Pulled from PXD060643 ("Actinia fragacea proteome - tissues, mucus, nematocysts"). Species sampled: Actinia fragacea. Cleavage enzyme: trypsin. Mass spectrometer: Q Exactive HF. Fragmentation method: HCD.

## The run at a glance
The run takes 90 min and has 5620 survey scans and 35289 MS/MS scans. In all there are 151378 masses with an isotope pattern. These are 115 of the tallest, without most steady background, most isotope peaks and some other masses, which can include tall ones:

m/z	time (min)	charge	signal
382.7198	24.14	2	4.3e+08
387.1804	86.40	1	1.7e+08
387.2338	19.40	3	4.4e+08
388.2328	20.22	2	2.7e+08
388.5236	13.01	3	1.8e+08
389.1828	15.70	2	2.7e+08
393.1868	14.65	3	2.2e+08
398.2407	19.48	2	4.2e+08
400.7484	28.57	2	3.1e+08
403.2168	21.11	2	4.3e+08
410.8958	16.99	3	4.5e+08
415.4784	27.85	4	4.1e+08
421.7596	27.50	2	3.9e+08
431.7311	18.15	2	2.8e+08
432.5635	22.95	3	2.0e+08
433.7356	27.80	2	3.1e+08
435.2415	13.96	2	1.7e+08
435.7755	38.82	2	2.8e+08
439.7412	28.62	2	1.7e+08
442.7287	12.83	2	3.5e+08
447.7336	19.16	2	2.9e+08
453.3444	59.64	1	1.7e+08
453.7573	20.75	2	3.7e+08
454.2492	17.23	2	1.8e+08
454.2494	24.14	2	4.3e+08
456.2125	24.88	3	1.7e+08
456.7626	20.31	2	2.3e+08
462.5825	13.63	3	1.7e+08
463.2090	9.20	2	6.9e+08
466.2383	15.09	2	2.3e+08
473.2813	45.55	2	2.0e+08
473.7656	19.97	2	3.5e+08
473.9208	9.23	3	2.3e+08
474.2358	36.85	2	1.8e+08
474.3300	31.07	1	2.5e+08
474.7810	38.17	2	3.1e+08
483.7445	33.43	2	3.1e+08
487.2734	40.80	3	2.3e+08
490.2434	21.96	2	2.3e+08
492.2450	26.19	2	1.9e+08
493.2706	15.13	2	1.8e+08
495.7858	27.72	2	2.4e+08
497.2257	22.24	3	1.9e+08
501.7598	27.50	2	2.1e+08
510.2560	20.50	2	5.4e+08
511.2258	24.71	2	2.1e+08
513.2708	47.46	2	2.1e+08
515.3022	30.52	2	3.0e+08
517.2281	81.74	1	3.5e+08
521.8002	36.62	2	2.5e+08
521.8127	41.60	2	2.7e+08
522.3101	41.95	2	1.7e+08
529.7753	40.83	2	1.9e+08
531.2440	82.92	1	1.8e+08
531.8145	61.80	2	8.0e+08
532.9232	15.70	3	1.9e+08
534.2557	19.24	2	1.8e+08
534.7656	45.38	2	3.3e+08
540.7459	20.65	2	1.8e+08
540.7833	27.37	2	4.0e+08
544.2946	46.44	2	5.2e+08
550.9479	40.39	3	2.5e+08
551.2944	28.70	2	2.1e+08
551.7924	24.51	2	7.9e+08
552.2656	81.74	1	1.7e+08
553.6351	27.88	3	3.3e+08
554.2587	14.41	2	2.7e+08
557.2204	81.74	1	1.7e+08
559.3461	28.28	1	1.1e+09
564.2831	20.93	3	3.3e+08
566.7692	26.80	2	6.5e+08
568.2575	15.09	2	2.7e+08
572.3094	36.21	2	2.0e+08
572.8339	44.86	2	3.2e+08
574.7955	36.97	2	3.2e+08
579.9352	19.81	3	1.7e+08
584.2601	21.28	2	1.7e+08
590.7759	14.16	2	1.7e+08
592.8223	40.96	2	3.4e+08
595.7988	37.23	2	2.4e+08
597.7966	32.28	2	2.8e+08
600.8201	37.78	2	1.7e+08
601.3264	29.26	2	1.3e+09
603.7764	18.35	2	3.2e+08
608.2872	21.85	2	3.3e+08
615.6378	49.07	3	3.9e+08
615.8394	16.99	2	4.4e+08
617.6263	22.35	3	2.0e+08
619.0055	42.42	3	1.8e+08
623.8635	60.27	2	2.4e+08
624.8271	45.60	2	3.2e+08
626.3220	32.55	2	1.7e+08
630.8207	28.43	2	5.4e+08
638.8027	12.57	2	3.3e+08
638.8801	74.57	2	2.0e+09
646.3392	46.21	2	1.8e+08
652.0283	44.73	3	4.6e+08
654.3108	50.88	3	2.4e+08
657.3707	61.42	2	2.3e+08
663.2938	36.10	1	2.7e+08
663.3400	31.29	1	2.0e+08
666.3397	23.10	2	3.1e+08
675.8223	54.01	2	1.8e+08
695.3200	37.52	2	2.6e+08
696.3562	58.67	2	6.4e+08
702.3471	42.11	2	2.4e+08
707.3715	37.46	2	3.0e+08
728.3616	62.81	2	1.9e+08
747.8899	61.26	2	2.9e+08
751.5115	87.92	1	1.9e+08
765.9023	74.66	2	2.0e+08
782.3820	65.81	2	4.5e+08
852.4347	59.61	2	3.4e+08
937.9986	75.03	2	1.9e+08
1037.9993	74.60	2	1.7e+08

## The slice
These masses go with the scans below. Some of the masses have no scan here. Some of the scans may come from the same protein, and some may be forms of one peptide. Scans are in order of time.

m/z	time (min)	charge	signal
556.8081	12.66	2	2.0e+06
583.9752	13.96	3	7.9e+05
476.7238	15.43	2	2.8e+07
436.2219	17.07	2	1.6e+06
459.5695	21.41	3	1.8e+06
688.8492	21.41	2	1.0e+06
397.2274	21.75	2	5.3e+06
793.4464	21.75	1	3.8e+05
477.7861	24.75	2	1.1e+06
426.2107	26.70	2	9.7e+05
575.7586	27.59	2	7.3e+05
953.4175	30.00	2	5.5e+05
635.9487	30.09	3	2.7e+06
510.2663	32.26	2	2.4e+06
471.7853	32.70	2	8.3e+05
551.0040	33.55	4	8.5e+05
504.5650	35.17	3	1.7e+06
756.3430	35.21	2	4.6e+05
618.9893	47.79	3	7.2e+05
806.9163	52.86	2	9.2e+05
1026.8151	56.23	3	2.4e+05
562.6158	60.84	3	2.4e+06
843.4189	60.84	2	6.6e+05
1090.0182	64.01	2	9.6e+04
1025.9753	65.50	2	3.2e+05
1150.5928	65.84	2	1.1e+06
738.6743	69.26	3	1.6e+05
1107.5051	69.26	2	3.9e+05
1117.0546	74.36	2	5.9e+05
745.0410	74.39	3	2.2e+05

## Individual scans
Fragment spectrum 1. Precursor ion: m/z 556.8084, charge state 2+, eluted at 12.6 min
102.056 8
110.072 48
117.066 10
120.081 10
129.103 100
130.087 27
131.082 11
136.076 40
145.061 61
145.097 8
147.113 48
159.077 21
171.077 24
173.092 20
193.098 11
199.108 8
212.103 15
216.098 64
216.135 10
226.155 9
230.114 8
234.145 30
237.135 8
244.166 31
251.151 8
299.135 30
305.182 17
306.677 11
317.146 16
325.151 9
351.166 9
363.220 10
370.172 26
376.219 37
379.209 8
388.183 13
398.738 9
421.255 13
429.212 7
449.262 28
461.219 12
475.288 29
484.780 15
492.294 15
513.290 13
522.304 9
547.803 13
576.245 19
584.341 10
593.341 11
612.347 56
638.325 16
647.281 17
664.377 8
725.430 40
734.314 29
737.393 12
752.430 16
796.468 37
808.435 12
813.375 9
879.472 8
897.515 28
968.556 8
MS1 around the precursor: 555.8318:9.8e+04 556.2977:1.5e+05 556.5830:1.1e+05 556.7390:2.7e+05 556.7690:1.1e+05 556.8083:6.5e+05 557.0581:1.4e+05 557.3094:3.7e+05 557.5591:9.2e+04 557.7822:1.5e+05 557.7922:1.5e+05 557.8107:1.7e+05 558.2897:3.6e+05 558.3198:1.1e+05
Leading candidate: SGATALHVAASK
Confidence: confident, 99%
Next best: none
Peak assignments:
mz,ion
147.113,y(1)
234.145,y(2)
305.182,y(3)
376.219,y(4)
475.288,y(5)
612.347,y(6)
306.677,y(6)^2+
725.430,y(7)
363.220,y(7)^2+
796.468,y(8)
398.738,y(8)^2+
897.515,y(9)
449.262,y(9)^2+
968.556,y(10)
484.780,y(10)^2+
513.290,y(11)^2+
145.061,b(2)
216.098,b(3)
317.146,b(4)
388.183,b(5)
638.325,b(7)
737.393,b(8)
808.435,b(9)
879.472,b(10)
129.103,y(1)-H2O
130.087,y(1)-NH3
216.135,y(2)-H2O
299.135,b(4)-H2O
370.172,b(5)-H2O
117.066,a(2)
547.803,precursor-H2O^2+
131.082,int AS-CO
145.097,int AT-CO
159.077,int AS
173.092,int AT
212.103,int GAT-H2O
230.114,int GAT
237.135,int HV
251.151,int LH
379.209,int HVAA
421.255,int ALHV
110.072,imm H

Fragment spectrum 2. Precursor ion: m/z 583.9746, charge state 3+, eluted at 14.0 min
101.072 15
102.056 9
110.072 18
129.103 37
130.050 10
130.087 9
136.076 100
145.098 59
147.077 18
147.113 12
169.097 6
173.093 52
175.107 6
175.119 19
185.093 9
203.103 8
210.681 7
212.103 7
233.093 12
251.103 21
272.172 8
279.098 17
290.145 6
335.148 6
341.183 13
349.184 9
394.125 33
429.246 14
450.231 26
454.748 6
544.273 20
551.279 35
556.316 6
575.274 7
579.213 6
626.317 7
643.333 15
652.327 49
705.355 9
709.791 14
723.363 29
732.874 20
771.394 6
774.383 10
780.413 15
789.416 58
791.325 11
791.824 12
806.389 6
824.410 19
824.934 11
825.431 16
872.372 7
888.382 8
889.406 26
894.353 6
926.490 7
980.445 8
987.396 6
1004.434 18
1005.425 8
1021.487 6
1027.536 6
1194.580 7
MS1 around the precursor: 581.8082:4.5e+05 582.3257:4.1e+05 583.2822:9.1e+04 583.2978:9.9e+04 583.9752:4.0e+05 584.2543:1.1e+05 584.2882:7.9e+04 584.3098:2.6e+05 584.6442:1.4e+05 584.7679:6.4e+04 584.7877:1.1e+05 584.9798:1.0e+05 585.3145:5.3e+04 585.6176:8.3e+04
Leading candidate: TALNRPATTTATTTSSR
Confidence: confident, 99%
Next best: none
Peak assignments:
mz,ion
175.119,y(1)
349.184,y(3)
450.231,y(4)
551.279,y(5)
652.327,y(6)
723.363,y(7)
824.410,y(8)
1194.580,y(12)
732.874,y(14)^2+
789.416,y(15)^2+
824.934,y(16)^2+
173.093,b(2)
556.316,b(5)
705.355,y(7)-H2O
806.389,y(8)-H2O
780.413,y(15)-H2O^2+
454.748,b(9)-H2O^2+
145.098,a(2)
169.097,int PA
175.107,int TT-CO
185.093,int TT-H2O
203.103,int TT
825.431,y(16)^2+ M+1

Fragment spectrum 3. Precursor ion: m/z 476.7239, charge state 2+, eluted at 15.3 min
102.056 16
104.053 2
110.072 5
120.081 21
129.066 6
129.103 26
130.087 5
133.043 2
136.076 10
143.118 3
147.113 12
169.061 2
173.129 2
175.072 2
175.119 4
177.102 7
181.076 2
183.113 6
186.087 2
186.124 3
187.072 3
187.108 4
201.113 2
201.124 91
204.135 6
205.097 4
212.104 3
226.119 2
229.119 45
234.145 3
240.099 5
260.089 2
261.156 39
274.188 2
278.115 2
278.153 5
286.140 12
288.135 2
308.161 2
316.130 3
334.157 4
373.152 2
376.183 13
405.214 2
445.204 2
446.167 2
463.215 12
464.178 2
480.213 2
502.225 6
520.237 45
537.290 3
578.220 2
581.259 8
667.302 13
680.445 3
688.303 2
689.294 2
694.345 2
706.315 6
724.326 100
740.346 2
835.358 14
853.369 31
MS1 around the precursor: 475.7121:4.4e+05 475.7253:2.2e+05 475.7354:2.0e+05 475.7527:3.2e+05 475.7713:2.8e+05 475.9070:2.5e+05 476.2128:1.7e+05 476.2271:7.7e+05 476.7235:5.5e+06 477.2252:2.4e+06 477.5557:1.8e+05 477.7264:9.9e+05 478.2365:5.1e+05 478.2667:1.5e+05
Leading candidate: VEGFSNGDK
Confidence: possible, 45%
Next best: EVGFSNGDK (unlikely, 25%)
Two adjacent residues could be the other way round.
Peak assignments for the leading candidate:
mz,ion
147.113,y(1)
667.302,y(6)
334.157,y(6)^2+
724.326,y(7)
853.369,y(8)
229.119,b(2)
286.140,b(3)
520.237,b(5)
129.103,y(1)-H2O
130.087,y(1)-NH3
706.315,y(7)-H2O
835.358,y(8)-H2O
502.225,b(5)-H2O
201.124,a(2)
169.061,int EG-H2O
177.102,int GF-CO
187.072,int EG
205.097,int GF
102.056,imm E
120.081,imm F

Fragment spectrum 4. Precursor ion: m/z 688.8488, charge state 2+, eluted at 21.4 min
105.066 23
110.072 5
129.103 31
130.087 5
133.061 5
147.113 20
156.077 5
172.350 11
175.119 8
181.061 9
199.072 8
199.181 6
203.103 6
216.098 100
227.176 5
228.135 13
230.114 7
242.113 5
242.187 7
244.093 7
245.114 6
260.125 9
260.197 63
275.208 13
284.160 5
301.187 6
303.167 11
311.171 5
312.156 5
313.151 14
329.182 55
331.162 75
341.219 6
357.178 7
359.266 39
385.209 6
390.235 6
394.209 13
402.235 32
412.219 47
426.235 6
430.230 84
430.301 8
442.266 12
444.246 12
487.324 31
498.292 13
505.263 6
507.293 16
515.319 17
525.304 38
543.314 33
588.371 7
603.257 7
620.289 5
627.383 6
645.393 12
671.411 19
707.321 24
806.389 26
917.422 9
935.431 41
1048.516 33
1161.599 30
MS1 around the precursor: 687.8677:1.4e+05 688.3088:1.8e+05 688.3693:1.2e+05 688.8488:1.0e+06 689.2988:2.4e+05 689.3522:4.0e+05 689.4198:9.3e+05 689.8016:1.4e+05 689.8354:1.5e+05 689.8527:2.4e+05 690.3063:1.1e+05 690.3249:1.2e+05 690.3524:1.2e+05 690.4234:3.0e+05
Leading candidate: SQLLEVSDDDKK
Confidence: confident, 99%
Next best: none
Peak assignments:
mz,ion
147.113,y(1)
275.208,y(2)
390.235,y(3)
505.263,y(4)
620.289,y(5)
707.321,y(6)
806.389,y(7)
935.431,y(8)
1048.516,y(9)
1161.599,y(10)
216.098,b(2)
329.182,b(3)
442.266,b(4)
129.103,y(1)-H2O
130.087,y(1)-NH3
603.257,y(5)-NH3
917.422,y(8)-H2O
199.072,b(2)-NH3
311.171,b(3)-H2O
312.156,b(3)-NH3
301.187,a(3)

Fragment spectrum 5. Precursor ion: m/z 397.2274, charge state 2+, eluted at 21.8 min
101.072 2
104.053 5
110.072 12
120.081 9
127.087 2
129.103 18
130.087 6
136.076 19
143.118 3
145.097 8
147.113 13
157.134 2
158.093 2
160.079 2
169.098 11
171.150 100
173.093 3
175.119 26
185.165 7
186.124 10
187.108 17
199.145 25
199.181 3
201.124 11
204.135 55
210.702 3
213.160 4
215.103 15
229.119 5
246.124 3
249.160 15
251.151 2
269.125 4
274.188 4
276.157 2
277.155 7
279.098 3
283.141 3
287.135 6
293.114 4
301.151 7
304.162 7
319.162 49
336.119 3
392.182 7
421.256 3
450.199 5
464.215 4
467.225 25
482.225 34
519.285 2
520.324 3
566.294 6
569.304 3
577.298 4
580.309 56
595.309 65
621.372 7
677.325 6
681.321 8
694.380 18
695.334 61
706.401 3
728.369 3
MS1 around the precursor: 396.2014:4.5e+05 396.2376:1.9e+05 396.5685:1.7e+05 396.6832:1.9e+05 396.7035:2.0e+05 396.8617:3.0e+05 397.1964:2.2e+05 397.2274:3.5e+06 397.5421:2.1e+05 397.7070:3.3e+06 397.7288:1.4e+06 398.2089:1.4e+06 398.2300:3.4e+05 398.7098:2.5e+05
Leading candidate: VVLYDGK
Confidence: confident, 98%
Next best: none
Peak assignments:
mz,ion
147.113,y(1)
204.135,y(2)
319.162,y(3)
482.225,y(4)
595.309,y(5)
694.380,y(6)
199.145,b(2)
129.103,y(1)-H2O
130.087,y(1)-NH3
186.124,y(2)-H2O
187.108,y(2)-NH3
301.151,y(3)-H2O
464.215,y(4)-H2O
577.298,y(5)-H2O
171.150,a(2)
185.165,int VL-CO
213.160,int VL
249.160,int LY-CO
277.155,int LY
279.098,int YD
336.119,int YDG
392.182,int LYD
136.076,imm Y

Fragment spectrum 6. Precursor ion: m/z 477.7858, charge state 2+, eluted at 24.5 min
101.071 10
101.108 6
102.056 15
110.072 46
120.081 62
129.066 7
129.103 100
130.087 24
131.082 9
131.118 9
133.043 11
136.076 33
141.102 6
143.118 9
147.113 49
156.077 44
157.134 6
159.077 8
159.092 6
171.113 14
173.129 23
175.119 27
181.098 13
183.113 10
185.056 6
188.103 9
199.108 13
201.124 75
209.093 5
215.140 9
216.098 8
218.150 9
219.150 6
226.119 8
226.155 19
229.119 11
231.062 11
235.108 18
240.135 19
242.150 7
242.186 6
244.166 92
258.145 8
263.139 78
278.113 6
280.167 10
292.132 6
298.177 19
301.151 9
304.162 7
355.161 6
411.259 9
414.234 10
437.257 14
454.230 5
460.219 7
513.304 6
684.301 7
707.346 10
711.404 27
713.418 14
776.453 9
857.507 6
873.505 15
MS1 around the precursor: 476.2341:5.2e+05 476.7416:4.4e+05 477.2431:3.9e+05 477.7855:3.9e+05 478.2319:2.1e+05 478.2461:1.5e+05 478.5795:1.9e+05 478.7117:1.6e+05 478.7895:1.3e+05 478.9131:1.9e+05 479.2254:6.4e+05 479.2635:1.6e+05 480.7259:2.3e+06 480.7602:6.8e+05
Leading candidate: PTVLKGDPK
Confidence: confident, 99%
Next best: none
Peak assignments:
mz,ion
147.113,y(1)
244.166,y(2)
857.507,y(8)
199.108,b(2)
298.177,b(3)
411.259,b(4)
711.404,b(7)
129.103,y(1)-H2O
130.087,y(1)-NH3
226.155,y(2)-H2O
181.098,b(2)-H2O
280.167,b(3)-H2O
171.113,a(2)
301.151,int KGD
414.234,int LKGD
101.108,imm K

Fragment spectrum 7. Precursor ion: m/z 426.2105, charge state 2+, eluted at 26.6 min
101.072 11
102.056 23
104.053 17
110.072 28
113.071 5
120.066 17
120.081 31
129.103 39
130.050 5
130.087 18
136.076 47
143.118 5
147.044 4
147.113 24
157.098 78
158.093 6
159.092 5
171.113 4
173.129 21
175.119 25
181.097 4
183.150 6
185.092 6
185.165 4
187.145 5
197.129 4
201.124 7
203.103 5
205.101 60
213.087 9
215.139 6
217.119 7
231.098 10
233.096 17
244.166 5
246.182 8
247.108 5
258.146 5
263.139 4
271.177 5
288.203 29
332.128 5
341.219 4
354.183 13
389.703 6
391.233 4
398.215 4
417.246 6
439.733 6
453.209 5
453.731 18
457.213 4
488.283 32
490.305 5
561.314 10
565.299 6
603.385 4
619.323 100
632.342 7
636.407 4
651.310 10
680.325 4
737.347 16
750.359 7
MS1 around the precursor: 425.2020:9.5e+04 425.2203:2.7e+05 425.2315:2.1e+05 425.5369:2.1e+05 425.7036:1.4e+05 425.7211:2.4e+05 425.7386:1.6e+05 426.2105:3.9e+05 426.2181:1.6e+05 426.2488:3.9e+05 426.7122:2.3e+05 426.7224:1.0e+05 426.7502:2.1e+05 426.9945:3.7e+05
Leading candidate: TMMAELR
Confidence: confident, 99%
Next best: none
Peak assignments:
mz,ion
175.119,y(1)
288.203,y(2)
417.246,y(3)
488.283,y(4)
619.323,y(5)
750.359,y(6)
233.096,b(2)
158.093,y(1)-NH3
271.177,y(2)-NH3
205.101,a(2)
332.128,int MAE
102.056,imm E
104.053,imm M

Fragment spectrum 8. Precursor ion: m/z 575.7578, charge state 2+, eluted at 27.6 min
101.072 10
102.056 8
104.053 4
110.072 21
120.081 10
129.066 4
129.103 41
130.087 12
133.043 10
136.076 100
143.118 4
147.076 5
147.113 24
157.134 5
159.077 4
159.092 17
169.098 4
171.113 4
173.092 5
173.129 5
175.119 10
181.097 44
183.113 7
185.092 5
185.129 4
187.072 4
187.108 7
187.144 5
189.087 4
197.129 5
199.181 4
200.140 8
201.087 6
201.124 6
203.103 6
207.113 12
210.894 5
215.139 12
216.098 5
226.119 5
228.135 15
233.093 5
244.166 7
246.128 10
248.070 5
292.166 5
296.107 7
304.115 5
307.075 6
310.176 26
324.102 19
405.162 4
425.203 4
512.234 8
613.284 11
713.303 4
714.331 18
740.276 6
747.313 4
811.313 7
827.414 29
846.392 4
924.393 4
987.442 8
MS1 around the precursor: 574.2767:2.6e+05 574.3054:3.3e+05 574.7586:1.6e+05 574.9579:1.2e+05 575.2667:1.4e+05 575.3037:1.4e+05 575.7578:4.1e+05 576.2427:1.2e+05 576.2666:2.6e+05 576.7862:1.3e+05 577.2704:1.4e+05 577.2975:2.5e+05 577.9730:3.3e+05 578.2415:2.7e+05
Leading candidate: YC(+57.02)LTTSDYK
Confidence: confident, 99%
Next best: none
Peak assignments:
mz,ion
147.113,y(1)
310.176,y(2)
425.203,y(3)
512.234,y(4)
613.284,y(5)
714.331,y(6)
827.414,y(7)
987.442,y(8)
324.102,b(2)
129.103,y(1)-H2O
130.087,y(1)-NH3
292.166,y(2)-H2O
296.107,a(2)
304.115,int TSD
405.162,int TTSD
133.043,imm C(cam)
136.076,imm Y

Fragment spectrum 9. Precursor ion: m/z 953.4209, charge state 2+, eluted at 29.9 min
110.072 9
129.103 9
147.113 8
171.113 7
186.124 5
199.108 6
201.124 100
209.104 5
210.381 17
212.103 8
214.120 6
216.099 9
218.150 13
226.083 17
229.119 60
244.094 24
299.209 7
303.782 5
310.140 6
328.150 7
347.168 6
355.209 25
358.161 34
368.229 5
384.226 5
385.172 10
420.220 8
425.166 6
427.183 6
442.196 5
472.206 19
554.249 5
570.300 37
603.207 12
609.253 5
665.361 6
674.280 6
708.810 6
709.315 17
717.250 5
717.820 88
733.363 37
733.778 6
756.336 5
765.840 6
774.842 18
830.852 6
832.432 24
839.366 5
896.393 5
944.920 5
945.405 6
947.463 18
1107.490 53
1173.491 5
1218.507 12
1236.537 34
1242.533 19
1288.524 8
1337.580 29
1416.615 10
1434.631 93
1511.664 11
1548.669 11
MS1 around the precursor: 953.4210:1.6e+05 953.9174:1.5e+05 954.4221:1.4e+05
Leading candidate: DIENPTEC(+57.02)DVYSQHAK
Confidence: confident, 99%
Next best: none
Peak assignments:
mz,ion
147.113,y(1)
218.150,y(2)
355.209,y(3)
570.300,y(5)
733.363,y(6)
832.432,y(7)
947.463,y(8)
1107.490,y(9)
554.249,y(9)^2+
1236.537,y(10)
1337.580,y(11)
1434.631,y(12)
717.820,y(12)^2+
1548.669,y(13)
774.842,y(13)^2+
839.366,y(14)^2+
229.119,b(2)
358.161,b(3)
472.206,b(4)
129.103,y(1)-H2O
1416.615,y(12)-H2O
708.810,y(12)-H2O^2+
765.840,y(13)-H2O^2+
830.852,y(14)-NH3^2+
201.124,a(2)
171.113,int PT-CO
199.108,int PT
209.104,int HA
212.103,int NP
216.099,int SQ
226.083,int EN-H2O
244.094,int EN
310.140,int PTE-H2O
328.150,int PTE
442.196,int ENPT
603.207,int PTEC(+57.02)D
110.072,imm H

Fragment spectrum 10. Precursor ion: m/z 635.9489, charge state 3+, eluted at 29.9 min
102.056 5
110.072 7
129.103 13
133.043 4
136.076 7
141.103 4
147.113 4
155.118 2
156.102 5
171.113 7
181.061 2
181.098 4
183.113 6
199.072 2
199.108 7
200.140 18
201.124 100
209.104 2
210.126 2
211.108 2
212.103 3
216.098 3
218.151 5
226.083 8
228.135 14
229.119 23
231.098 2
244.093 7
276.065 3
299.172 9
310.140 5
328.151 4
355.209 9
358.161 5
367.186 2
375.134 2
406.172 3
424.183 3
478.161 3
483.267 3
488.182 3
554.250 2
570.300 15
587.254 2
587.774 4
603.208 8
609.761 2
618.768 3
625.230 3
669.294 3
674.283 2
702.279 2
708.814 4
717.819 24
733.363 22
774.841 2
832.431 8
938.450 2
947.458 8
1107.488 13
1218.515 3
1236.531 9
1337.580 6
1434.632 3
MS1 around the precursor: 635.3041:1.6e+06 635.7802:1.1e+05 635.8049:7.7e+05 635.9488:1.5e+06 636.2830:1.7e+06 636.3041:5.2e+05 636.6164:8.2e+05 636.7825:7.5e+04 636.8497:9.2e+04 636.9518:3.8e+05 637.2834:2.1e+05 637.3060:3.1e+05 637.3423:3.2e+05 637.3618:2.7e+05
The same neutral mass as scan 9, at another charge and at about the same time. The peaks in common include scan 9's y(8), y(9), y(9)^2+, y(10), y(11), y(12), y(12)^2+ and y(13)^2+.
Leading candidate: DIENPTEC(+57.02)DVYSQHAK
Confidence: confident, 99%
Next best: none
Peak assignments:
mz,ion
147.113,y(1)
218.151,y(2)
355.209,y(3)
483.267,y(4)
570.300,y(5)
733.363,y(6)
367.186,y(6)^2+
832.431,y(7)
947.458,y(8)
1107.488,y(9)
554.250,y(9)^2+
1236.531,y(10)
618.768,y(10)^2+
1337.580,y(11)
669.294,y(11)^2+
1434.632,y(12)
717.819,y(12)^2+
774.841,y(13)^2+
229.119,b(2)
358.161,b(3)
129.103,y(1)-H2O
200.140,y(2)-H2O
1218.515,y(10)-H2O
609.761,y(10)-H2O^2+
708.814,y(12)-H2O^2+
211.108,b(2)-H2O
201.124,a(2)
171.113,int PT-CO
181.098,int PT-H2O
199.108,int PT
209.104,int HA
212.103,int NP
216.098,int SQ
226.083,int EN-H2O
231.098,int TE
244.093,int EN
276.065,int C(+57.02)D
310.140,int PTE-H2O
328.151,int PTE
375.134,int C(+57.02)DV
488.182,int PTEC(+57.02)
603.208,int PTEC(+57.02)D
702.279,int PTEC(+57.02)DV
102.056,imm E
110.072,imm H
133.043,imm C(cam)
136.076,imm Y

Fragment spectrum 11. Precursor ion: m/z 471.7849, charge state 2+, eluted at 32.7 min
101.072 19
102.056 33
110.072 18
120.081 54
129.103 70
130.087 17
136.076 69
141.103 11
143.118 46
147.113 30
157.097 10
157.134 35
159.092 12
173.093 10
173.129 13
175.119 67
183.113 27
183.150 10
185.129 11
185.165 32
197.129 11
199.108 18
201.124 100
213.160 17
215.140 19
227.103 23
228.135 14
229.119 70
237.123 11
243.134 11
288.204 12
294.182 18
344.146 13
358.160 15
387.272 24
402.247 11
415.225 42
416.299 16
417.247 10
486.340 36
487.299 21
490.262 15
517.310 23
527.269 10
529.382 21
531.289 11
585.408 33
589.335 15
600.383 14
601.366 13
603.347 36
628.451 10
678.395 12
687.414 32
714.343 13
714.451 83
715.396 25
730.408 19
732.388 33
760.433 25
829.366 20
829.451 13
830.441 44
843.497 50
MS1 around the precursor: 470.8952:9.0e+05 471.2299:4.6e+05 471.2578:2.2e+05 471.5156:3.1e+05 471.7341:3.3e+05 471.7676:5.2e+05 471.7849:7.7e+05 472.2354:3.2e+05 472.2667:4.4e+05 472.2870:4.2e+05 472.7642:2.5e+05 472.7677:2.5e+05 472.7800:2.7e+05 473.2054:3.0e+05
Leading candidate: VEEVVVIR
Confidence: confident, 99%
Next best: none
Peak assignments:
mz,ion
175.119,y(1)
288.204,y(2)
387.272,y(3)
486.340,y(4)
585.408,y(5)
714.451,y(6)
843.497,y(7)
229.119,b(2)
358.160,b(3)
201.124,a(2)
102.056,imm E

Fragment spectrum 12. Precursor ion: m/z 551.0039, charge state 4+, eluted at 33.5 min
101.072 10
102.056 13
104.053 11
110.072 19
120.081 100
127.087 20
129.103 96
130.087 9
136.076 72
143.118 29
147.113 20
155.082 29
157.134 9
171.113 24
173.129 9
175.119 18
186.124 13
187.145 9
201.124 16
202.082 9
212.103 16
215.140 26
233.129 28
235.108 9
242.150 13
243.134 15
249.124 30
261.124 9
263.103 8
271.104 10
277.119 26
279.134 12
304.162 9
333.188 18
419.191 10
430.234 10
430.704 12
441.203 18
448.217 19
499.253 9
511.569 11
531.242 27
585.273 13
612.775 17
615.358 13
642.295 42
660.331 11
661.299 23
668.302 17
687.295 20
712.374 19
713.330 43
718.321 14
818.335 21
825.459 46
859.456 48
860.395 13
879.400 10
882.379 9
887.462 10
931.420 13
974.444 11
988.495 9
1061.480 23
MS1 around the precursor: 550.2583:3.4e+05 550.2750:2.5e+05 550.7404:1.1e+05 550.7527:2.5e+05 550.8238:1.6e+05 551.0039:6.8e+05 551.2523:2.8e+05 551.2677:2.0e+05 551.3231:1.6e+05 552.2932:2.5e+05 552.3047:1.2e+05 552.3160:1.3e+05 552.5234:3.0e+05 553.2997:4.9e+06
Leading candidate: GKDFYGPGGPYSNFAGHDASR picked at isotope +1
Confidence: confident, 99%
Next best: none
Peak assignments:
mz,ion
175.119,y(1)
333.188,y(3)
585.273,y(5)
642.295,y(6)
713.330,y(7)
860.395,y(8)
430.704,y(8)^2+
974.444,y(9)
1061.480,y(10)
531.242,y(10)^2+
612.775,y(11)^2+
661.299,y(12)^2+
441.203,y(12)^3+
718.321,y(14)^2+
511.569,y(15)^3+
186.124,b(2)
448.217,b(4)
668.302,b(6)
879.400,b(9)
127.087,int GP-CO
155.082,int GP
202.082,int SN
212.103,int GPG
233.129,int PY-CO
235.108,int DF-CO
261.124,int PY
263.103,int DF
110.072,imm H
120.081,imm F
136.076,imm Y

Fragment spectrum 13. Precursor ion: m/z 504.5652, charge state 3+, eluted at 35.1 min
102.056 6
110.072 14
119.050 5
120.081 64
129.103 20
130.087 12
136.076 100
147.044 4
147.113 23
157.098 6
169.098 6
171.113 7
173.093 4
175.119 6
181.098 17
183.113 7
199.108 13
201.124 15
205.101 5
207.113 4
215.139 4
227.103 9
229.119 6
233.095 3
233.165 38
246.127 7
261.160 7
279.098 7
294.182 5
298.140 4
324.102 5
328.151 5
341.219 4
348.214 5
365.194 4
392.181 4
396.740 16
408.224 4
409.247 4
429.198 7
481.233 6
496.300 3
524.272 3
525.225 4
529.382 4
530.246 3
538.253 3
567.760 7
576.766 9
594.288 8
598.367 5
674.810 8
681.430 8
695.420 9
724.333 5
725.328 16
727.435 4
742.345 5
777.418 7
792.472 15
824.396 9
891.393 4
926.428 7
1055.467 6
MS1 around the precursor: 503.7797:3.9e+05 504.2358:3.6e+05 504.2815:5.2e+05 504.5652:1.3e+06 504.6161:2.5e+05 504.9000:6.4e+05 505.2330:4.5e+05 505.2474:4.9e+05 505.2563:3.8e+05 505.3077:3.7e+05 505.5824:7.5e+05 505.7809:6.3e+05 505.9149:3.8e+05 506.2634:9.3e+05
Leading candidate: YC(+57.02)LNHVMGENFK
Confidence: confident, 99%
Next best: none
Peak assignments:
mz,ion
147.113,y(1)
294.182,y(2)
408.224,y(3)
594.288,y(5)
725.328,y(6)
824.396,y(7)
481.233,y(8)^2+
538.253,y(9)^2+
674.810,y(11)^2+
324.102,b(2)
129.103,y(1)-H2O
130.087,y(1)-NH3
365.194,int LNH
525.225,int C(+57.02)LNH
102.056,imm E
110.072,imm H
120.081,imm F
136.076,imm Y

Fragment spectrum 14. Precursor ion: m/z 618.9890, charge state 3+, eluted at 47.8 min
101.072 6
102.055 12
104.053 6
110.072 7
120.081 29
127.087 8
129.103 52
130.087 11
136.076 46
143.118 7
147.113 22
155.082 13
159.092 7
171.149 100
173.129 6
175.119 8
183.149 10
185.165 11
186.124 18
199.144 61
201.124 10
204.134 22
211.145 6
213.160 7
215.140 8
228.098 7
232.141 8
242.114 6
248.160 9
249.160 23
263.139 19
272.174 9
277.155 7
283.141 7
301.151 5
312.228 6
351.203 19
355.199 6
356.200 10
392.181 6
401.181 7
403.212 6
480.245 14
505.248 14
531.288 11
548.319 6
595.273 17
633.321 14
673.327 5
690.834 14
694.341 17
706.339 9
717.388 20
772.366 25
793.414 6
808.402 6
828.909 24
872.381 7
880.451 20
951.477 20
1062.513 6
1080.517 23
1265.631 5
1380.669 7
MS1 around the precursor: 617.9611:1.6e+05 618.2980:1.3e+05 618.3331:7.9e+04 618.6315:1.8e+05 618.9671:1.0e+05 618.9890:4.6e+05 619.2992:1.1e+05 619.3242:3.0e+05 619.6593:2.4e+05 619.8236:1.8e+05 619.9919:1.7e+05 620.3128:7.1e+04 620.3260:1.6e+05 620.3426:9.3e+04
Relative to scan 5, the neutral mass is about 1061.50 Da heavier. Recurring here: that scan's b(2), y(1) and y(2). Moved by the same mass: scan 5's y(3) to 1380.669 (y(13) here).
Leading candidate: VVLYDGKEGTVVDEFGK
Confidence: confident, 99%
Next best: none
Peak assignments:
mz,ion
147.113,y(1)
204.134,y(2)
351.203,y(3)
480.245,y(4)
595.273,y(5)
694.341,y(6)
793.414,y(7)
951.477,y(9)
1080.517,y(10)
1265.631,y(12)
633.321,y(12)^2+
1380.669,y(13)
690.834,y(13)^2+
772.366,y(14)^2+
828.909,y(15)^2+
199.144,b(2)
312.228,b(3)
129.103,y(1)-H2O
130.087,y(1)-NH3
186.124,y(2)-H2O
1062.513,y(10)-H2O
171.149,a(2)
173.129,int TV-CO
185.165,int VL-CO
201.124,int TV
213.160,int VL
249.160,int LY-CO
277.155,int LY
301.151,int DGK
392.181,int LYD
102.055,imm E
120.081,imm F
136.076,imm Y

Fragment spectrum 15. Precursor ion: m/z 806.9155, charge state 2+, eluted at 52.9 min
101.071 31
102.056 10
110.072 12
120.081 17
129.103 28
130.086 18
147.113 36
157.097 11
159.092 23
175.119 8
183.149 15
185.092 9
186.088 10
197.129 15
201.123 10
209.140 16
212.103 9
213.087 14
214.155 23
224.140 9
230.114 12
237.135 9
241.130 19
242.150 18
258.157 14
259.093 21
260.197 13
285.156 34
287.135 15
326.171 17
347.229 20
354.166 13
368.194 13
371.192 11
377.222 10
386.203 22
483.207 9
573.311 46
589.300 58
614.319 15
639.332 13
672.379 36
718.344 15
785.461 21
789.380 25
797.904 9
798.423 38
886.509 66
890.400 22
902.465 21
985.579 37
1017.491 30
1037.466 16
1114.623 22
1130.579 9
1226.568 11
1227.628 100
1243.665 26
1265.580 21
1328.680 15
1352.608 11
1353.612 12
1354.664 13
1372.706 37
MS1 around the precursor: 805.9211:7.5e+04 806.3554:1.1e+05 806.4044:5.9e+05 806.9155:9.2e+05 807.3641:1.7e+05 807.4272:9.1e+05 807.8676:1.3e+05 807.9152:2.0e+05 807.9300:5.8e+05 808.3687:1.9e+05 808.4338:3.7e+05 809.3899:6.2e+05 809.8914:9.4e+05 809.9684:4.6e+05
Leading candidate: VGQTPIDLAEPDMVK
Confidence: confident, 99%
Next best: none
Peak assignments:
mz,ion
147.113,y(1)
377.222,y(3)
589.300,y(5)
718.344,y(6)
789.380,y(7)
902.465,y(8)
1017.491,y(9)
1130.579,y(10)
1227.628,y(11)
614.319,y(11)^2+
1328.680,y(12)
157.097,b(2)
285.156,b(3)
386.203,b(4)
130.086,y(1)-NH3
368.194,b(4)-H2O
129.103,a(2)
797.904,precursor-H2O^2+
287.135,int GQT
326.171,int PID
639.332,int PIDLAE
101.071,imm Q
102.056,imm E
Likely co-fragmented peptide: QLEEEVTLVGNNLR, charge 2, m/z 807.43; its peaks: y(1) 175.119, b(2) 242.150, b(3) 371.192, y(5) 573.311, y(6) 672.379, y(7) 785.461, y(8) 886.509, y(9) 985.579, y(10) 1114.623, y(11) 1243.665, y(12) 1372.706

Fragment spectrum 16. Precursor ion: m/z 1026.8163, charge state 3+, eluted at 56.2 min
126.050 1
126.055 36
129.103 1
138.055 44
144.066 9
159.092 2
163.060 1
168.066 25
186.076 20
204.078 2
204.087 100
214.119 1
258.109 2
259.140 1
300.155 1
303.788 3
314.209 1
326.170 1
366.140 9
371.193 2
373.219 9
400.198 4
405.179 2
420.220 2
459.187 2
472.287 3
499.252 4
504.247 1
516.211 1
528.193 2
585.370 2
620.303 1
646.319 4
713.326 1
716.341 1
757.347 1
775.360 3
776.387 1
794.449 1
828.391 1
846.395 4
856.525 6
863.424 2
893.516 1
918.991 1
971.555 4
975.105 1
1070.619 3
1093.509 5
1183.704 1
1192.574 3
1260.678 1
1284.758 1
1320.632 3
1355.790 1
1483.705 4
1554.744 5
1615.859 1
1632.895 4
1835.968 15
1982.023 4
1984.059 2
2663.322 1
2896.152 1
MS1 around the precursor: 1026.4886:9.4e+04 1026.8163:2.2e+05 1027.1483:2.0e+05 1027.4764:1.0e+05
Leading candidate: YN(+1444.53)ATLVDGTLLVPTR picked at isotope +1
Confidence: probable, 90%
Next best: none
Peak assignments:
mz,ion
373.219,y(3)
472.287,y(4)
585.370,y(5)
856.525,y(8)
971.555,y(9)
1070.619,y(10)
1183.704,y(11)
1284.758,y(12)
1355.790,y(13)
1260.678,b(12)
259.140,y(2)-NH3
138.055,ox HexNAc fragment
144.066,ox HexNAc fragment
168.066,ox HexNAc-2H2O
186.076,ox HexNAc-H2O
204.087,ox HexNAc
366.140,ox HexHexNAc
528.193,ox Hex2HexNAc
1632.895,Y0
1835.968,Y1
1982.023,Y1+Fuc
314.209,int TLV

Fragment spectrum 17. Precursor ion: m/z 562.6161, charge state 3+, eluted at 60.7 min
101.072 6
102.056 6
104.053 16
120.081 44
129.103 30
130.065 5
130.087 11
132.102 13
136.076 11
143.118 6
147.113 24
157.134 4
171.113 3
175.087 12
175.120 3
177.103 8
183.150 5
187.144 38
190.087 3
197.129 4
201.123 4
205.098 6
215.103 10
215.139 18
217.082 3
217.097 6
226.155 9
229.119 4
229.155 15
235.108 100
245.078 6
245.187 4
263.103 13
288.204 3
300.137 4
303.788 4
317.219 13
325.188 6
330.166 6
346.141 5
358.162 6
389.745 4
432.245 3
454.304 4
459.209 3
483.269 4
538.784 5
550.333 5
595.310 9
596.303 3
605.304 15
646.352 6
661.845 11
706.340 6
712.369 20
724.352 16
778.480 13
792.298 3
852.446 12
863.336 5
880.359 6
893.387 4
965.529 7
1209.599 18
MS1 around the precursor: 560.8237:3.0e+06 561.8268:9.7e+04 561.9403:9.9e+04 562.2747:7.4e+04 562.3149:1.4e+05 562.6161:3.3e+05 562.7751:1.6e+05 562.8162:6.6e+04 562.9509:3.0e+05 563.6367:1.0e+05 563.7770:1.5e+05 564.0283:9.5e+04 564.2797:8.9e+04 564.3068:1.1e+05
Leading candidate: DFTIDELKEYDGIK
Confidence: confident, 99%
Next best: none
Peak assignments:
mz,ion
147.113,y(1)
317.219,y(3)
432.245,y(4)
595.310,y(5)
724.352,y(6)
852.446,y(7)
965.529,y(8)
483.269,y(8)^2+
1209.599,y(10)
605.304,y(10)^2+
661.845,y(11)^2+
712.369,y(12)^2+
263.103,b(2)
129.103,y(1)-H2O
130.087,y(1)-NH3
706.340,y(6)-H2O
538.784,y(9)-H2O^2+
596.303,y(10)-H2O^2+
346.141,b(3)-H2O
235.108,a(2)
143.118,int GI-CO
171.113,int GI
187.144,int TI-CO
197.129,int TI-H2O
201.123,int ID-CO
215.139,int TI
217.082,int DE-CO
229.119,int ID
245.078,int DE
330.166,int TID
358.162,int IDE
459.209,int TIDE
102.056,imm E
120.081,imm F
136.076,imm Y

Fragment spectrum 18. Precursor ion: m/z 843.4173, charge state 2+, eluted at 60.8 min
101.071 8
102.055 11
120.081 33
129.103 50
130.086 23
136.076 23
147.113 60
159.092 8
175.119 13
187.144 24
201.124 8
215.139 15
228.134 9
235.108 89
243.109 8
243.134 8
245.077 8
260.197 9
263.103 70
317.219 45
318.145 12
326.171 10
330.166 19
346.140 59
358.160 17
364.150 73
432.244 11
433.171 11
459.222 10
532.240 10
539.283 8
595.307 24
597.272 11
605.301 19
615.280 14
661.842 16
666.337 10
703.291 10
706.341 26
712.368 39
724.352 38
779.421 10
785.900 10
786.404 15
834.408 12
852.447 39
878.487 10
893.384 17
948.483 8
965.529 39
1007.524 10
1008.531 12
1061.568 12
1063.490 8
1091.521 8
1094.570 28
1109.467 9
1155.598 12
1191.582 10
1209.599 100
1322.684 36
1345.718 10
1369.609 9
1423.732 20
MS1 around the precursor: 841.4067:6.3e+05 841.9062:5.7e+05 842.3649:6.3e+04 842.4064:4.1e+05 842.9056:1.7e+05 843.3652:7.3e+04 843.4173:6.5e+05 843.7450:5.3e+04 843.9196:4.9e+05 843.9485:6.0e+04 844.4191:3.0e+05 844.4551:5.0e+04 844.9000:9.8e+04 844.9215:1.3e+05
The same neutral mass as scan 17, in a different charge state and at about the same time. The peaks in common include that scan's y(5), y(6), y(7), y(8), y(10), y(10)^2+, y(11)^2+ and y(12)^2+.
Leading candidate: DFTIDELKEYDGIK
Confidence: confident, 99%
Next best: none
Peak assignments:
mz,ion
147.113,y(1)
260.197,y(2)
317.219,y(3)
432.244,y(4)
595.307,y(5)
724.352,y(6)
852.447,y(7)
965.529,y(8)
1094.570,y(9)
1209.599,y(10)
605.301,y(10)^2+
1322.684,y(11)
661.842,y(11)^2+
1423.732,y(12)
712.368,y(12)^2+
785.900,y(13)^2+
263.103,b(2)
364.150,b(3)
1091.521,b(9)
1369.609,b(11)
129.103,y(1)-H2O
130.086,y(1)-NH3
706.341,y(6)-H2O
539.283,y(9)-NH3^2+
1191.582,y(10)-H2O
346.140,b(3)-H2O
459.222,b(4)-H2O
703.291,b(6)-H2O
235.108,a(2)
834.408,precursor-H2O^2+
187.144,int TI-CO
215.139,int TI
243.134,int EL
245.077,int DE
330.166,int TID
358.160,int IDE
102.055,imm E
120.081,imm F
136.076,imm Y
786.404,y(13)^2+ M+1

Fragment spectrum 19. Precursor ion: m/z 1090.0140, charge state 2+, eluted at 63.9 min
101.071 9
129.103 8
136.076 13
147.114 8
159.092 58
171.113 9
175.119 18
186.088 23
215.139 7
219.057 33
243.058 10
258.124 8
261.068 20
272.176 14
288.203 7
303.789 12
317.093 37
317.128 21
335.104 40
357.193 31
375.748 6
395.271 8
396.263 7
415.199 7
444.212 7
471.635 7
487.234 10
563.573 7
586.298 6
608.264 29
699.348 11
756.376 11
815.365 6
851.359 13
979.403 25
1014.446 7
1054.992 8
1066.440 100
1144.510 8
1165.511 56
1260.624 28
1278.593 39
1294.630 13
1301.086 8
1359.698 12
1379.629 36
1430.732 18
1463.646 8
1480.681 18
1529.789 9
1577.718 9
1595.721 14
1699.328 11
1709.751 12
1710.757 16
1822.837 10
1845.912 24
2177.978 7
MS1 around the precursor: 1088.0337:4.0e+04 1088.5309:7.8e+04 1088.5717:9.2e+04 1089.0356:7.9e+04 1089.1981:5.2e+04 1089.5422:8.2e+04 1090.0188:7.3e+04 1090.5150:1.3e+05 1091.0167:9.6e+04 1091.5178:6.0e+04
Leading candidate: VAWLDNTTLVSGAQDC(+57.02)C(+57.02)LR
Confidence: probable, 90%
Next best: none
Peak assignments:
mz,ion
175.119,y(1)
288.203,y(2)
608.264,y(4)
851.359,y(6)
979.403,y(8)
1066.440,y(9)
1165.511,y(10)
1278.593,y(11)
1379.629,y(12)
1480.681,y(13)
1709.751,y(15)
1822.837,y(16)
171.113,b(2)
357.193,b(3)
699.348,b(6)
1463.646,y(13)-NH3
1577.718,y(14)-NH3
215.139,int TL
258.124,int AW
415.199,int WLD
444.212,int LDNT
101.071,imm Q
159.092,imm W
1710.757,y(15) M+1

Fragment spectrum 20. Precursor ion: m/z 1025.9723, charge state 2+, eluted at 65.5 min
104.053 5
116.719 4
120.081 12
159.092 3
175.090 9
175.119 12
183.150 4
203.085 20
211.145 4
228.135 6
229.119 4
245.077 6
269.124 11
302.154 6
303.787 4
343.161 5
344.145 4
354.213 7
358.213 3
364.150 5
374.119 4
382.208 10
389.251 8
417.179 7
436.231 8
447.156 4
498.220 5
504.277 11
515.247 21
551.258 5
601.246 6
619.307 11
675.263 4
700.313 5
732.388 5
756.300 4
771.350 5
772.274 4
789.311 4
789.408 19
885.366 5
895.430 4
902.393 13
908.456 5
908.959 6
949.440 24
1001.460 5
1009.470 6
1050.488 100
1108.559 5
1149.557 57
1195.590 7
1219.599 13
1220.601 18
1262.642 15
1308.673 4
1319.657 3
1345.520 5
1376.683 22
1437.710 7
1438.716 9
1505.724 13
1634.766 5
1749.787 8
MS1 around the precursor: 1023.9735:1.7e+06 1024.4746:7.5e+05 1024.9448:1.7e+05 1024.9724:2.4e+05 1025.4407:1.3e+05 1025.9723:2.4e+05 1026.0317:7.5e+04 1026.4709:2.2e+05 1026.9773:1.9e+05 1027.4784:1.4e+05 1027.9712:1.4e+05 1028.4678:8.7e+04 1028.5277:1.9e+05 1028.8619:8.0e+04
Leading candidate: MAVDEENLVTC(+57.02)GLDDTIR
Confidence: confident, 99%
Next best: none
Peak assignments:
mz,ion
175.119,y(1)
389.251,y(3)
504.277,y(4)
619.307,y(5)
732.388,y(6)
789.408,y(7)
949.440,y(8)
1050.488,y(9)
1149.557,y(10)
1262.642,y(11)
1376.683,y(12)
1505.724,y(13)
1634.766,y(14)
1749.787,y(15)
203.085,b(2)
302.154,b(3)
417.179,b(4)
675.263,b(6)
789.311,b(7)
902.393,b(8)
1001.460,b(9)
772.274,b(7)-NH3
885.366,b(8)-NH3
175.090,a(2)
228.135,int NL
229.119,int LD
245.077,int DE
344.145,int VDE
374.119,int DEE
104.053,imm M

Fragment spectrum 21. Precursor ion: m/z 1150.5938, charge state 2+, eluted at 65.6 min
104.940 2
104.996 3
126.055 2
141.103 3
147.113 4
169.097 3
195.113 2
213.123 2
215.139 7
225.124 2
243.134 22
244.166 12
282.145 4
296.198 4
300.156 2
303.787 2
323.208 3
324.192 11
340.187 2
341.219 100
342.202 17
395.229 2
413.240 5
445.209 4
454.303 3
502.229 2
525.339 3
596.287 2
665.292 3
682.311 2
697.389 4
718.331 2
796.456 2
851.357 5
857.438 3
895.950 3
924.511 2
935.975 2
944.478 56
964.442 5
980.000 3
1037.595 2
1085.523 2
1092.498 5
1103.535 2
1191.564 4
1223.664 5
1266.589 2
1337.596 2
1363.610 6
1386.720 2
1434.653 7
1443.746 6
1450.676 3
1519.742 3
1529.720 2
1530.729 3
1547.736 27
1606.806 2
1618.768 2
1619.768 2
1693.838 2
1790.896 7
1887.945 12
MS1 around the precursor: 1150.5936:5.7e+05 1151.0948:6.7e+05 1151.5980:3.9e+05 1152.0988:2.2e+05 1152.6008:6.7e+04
Leading candidate: ELVAPPSYGYGELQVGDAIPPK
Confidence: confident, 99%
Next best: none
Peak assignments:
mz,ion
147.113,y(1)
244.166,y(2)
341.219,y(3)
454.303,y(4)
525.339,y(5)
697.389,y(7)
796.456,y(8)
924.511,y(9)
1037.595,y(10)
1223.664,y(12)
1386.720,y(13)
1443.746,y(14)
1606.806,y(15)
1693.838,y(16)
1790.896,y(17)
895.950,y(17)^2+
1887.945,y(18)
944.478,y(18)^2+
980.000,y(19)^2+
243.134,b(2)
342.202,b(3)
413.240,b(4)
857.438,b(8)
323.208,y(3)-H2O
935.975,y(18)-NH3^2+
225.124,b(2)-H2O
324.192,b(3)-H2O
395.229,b(4)-H2O
215.139,a(2)
141.103,int AP-CO
169.097,int AP
195.113,int PP
282.145,int PPS
300.156,int GEL
445.209,int PPSY
502.229,int PPSYG
665.292,int PPSYGY

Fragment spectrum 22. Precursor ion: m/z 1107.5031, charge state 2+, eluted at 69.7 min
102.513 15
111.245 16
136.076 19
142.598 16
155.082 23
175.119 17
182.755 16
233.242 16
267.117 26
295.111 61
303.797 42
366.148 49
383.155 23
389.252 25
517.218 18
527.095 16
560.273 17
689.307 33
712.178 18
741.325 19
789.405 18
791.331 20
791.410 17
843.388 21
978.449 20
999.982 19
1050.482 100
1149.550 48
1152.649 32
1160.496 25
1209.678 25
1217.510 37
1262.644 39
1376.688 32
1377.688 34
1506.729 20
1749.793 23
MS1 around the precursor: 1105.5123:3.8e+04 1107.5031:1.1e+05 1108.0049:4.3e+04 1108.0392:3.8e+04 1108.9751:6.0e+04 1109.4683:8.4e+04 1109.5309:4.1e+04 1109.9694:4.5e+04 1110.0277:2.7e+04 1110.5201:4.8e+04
Against scan 20, this peptide measures about 163.06 Da heavier. Shared peaks include scan 20's y(1), y(3), y(7), y(9), y(10), y(11), y(12) and y(15). Shifted by that mass: scan 20's b(2) to 366.148 (b(3) here).
Leading candidate: YMAVDEENLVTC(+57.02)GLDDTIR
Confidence: probable, 90%
Next best: none
Peak assignments:
mz,ion
175.119,y(1)
389.252,y(3)
789.405,y(7)
1050.482,y(9)
1149.550,y(10)
1262.644,y(11)
1376.688,y(12)
1749.793,y(15)
295.111,b(2)
366.148,b(3)
267.117,a(2)
136.076,imm Y
1377.688,y(12) M+1

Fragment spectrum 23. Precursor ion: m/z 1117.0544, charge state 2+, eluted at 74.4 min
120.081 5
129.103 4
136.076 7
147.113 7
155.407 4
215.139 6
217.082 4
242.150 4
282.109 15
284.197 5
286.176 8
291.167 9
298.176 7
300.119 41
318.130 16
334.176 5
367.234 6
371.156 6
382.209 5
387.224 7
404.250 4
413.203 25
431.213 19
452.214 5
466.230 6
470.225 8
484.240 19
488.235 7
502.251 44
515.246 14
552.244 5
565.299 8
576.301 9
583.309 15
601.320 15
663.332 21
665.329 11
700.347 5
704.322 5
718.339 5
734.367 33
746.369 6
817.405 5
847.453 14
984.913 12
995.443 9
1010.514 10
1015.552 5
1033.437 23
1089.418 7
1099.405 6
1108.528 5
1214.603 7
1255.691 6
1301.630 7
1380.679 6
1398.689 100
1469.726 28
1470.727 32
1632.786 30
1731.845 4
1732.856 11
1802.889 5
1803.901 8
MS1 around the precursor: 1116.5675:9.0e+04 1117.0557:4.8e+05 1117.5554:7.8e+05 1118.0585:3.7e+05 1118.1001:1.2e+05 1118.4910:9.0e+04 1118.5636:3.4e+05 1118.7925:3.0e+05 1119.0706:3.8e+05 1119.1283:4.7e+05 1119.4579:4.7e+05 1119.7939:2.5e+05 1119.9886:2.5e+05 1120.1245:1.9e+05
Leading candidate: DTTIAVYAPSGFYIASGDISGK
Confidence: confident, 99%
Next best: none
Peak assignments:
mz,ion
147.113,y(1)
291.167,y(3)
404.250,y(4)
576.301,y(6)
663.332,y(7)
734.367,y(8)
847.453,y(9)
1010.514,y(10)
1214.603,y(12)
1301.630,y(13)
1398.689,y(14)
1469.726,y(15)
1632.786,y(16)
1731.845,y(17)
1802.889,y(18)
217.082,b(2)
318.130,b(3)
431.213,b(4)
502.251,b(5)
601.320,b(6)
129.103,y(1)-H2O
387.224,y(4)-NH3
1380.679,y(14)-H2O
300.119,b(3)-H2O
413.203,b(4)-H2O
484.240,b(5)-H2O
583.309,b(6)-H2O
746.369,b(7)-H2O
817.405,b(8)-H2O
215.139,int TI
284.197,int IAV
286.176,int TIA
334.176,int AVY
552.244,int PSGFY
665.329,int PSGFYI
120.081,imm F
136.076,imm Y
1470.727,y(15) M+1
1803.901,y(18) M+1

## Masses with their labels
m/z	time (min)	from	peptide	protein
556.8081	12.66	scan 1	SGATALHVAASK	Protein phosphatase 1 regulatory subunit 12B (A0A6P8IQ19)
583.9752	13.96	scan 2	TALNRPATTTATTTSSR	Protein phosphatase 1 regulatory subunit 12B (A0A6P8IQ19)
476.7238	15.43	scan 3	VEGFSNGDK (only a guess)	-
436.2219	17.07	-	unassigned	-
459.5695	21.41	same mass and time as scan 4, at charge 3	SQLLEVSDDDKK	Lupus La protein homolog (A0A6P8IAG4)
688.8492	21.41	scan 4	SQLLEVSDDDKK	Lupus La protein homolog (A0A6P8IAG4)
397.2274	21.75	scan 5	VVLYDGK	Actin-interacting protein 1 (A0A6P8ICY5)
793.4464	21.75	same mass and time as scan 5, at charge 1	VVLYDGK	Actin-interacting protein 1 (A0A6P8ICY5)
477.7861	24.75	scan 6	PTVLKGDPK	Actin-interacting protein 1 (A0A6P8ICY5)
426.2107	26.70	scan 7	TMMAELR	Phosphomannomutase (A0A6P8HNG2)
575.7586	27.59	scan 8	YC(+57.02)LTTSDYK	Actin-interacting protein 1 (A0A6P8ICY5)
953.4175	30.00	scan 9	DIENPTEC(+57.02)DVYSQHAK	Actin-interacting protein 1 (A0A6P8ICY5)
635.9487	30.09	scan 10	DIENPTEC(+57.02)DVYSQHAK	Actin-interacting protein 1 (A0A6P8ICY5)
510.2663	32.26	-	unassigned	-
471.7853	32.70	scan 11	VEEVVVIR	Actin-interacting protein 1 (A0A6P8ICY5)
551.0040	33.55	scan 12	GKDFYGPGGPYSNFAGHDASR picked at isotope +1	Membrane-associated progesterone receptor component 1-like (A0A6P8HII7)
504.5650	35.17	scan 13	YC(+57.02)LNHVMGENFK	Phosphomannomutase (A0A6P8HNG2)
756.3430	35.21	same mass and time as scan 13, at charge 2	YC(+57.02)LNHVMGENFK	Phosphomannomutase (A0A6P8HNG2)
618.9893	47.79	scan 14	VVLYDGKEGTVVDEFGK	Actin-interacting protein 1 (A0A6P8ICY5)
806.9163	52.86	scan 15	VGQTPIDLAEPDMVK	Protein phosphatase 1 regulatory subunit 12B (A0A6P8IQ19)
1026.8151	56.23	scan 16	YN(+1444.53)ATLVDGTLLVPTR picked at isotope +1	peptidylprolyl isomerase (A0A6P8J857)
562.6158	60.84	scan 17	DFTIDELKEYDGIK	Membrane-associated progesterone receptor component 1-like (A0A6P8HII7)
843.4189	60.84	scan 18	DFTIDELKEYDGIK	Membrane-associated progesterone receptor component 1-like (A0A6P8HII7)
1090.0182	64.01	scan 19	VAWLDNTTLVSGAQDC(+57.02)C(+57.02)LR	Actin-interacting protein 1 (A0A6P8ICY5)
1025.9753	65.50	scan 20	MAVDEENLVTC(+57.02)GLDDTIR	Actin-interacting protein 1 (A0A6P8ICY5)
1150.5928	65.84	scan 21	ELVAPPSYGYGELQVGDAIPPK	peptidylprolyl isomerase (A0A6P8J857)
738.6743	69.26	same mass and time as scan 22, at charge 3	YMAVDEENLVTC(+57.02)GLDDTIR	Actin-interacting protein 1 (A0A6P8ICY5)
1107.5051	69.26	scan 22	YMAVDEENLVTC(+57.02)GLDDTIR	Actin-interacting protein 1 (A0A6P8ICY5)
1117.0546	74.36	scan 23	DTTIAVYAPSGFYIASGDISGK	Actin-interacting protein 1 (A0A6P8ICY5)
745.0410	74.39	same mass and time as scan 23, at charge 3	DTTIAVYAPSGFYIASGDISGK	Actin-interacting protein 1 (A0A6P8ICY5)

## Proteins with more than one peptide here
- Scans 1, 2 and 15: 3 peptides of Protein phosphatase 1 regulatory subunit 12B (LOC116303719, A0A6P8IQ19, Actinia tenebrosa). These scans cover residues 204-215, 270-284 and 484-500 of its 948 residues.
- Scans 5, 6, 8, 9, 10, 11, 14, 19, 20, 22 and 23: 10 peptides of Actin-interacting protein 1 (LOC116298675, A0A6P8ICY5, Actinia tenebrosa). These scans cover residues 20-28, 44-81, 213-229, 371-389, 425-432, 514-522 and 583-601 of its 607 residues.
- Scans 7 and 13: 2 peptides of Phosphomannomutase (LOC116291174, A0A6P8HNG2, Actinia tenebrosa). These scans cover residues 32-38 and 194-205 of its 219 residues.
- Scans 12, 17 and 18: 2 peptides of Membrane-associated progesterone receptor component 1-like (LOC116289584, A0A6P8HII7, Actinia tenebrosa). These scans cover residues 60-73 and 91-111 of its 185 residues.
- Scans 16 and 21: 2 peptides of peptidylprolyl isomerase (LOC116307798, A0A6P8J857, Actinia tenebrosa). These scans cover residues 61-75 and 104-125 of its 213 residues.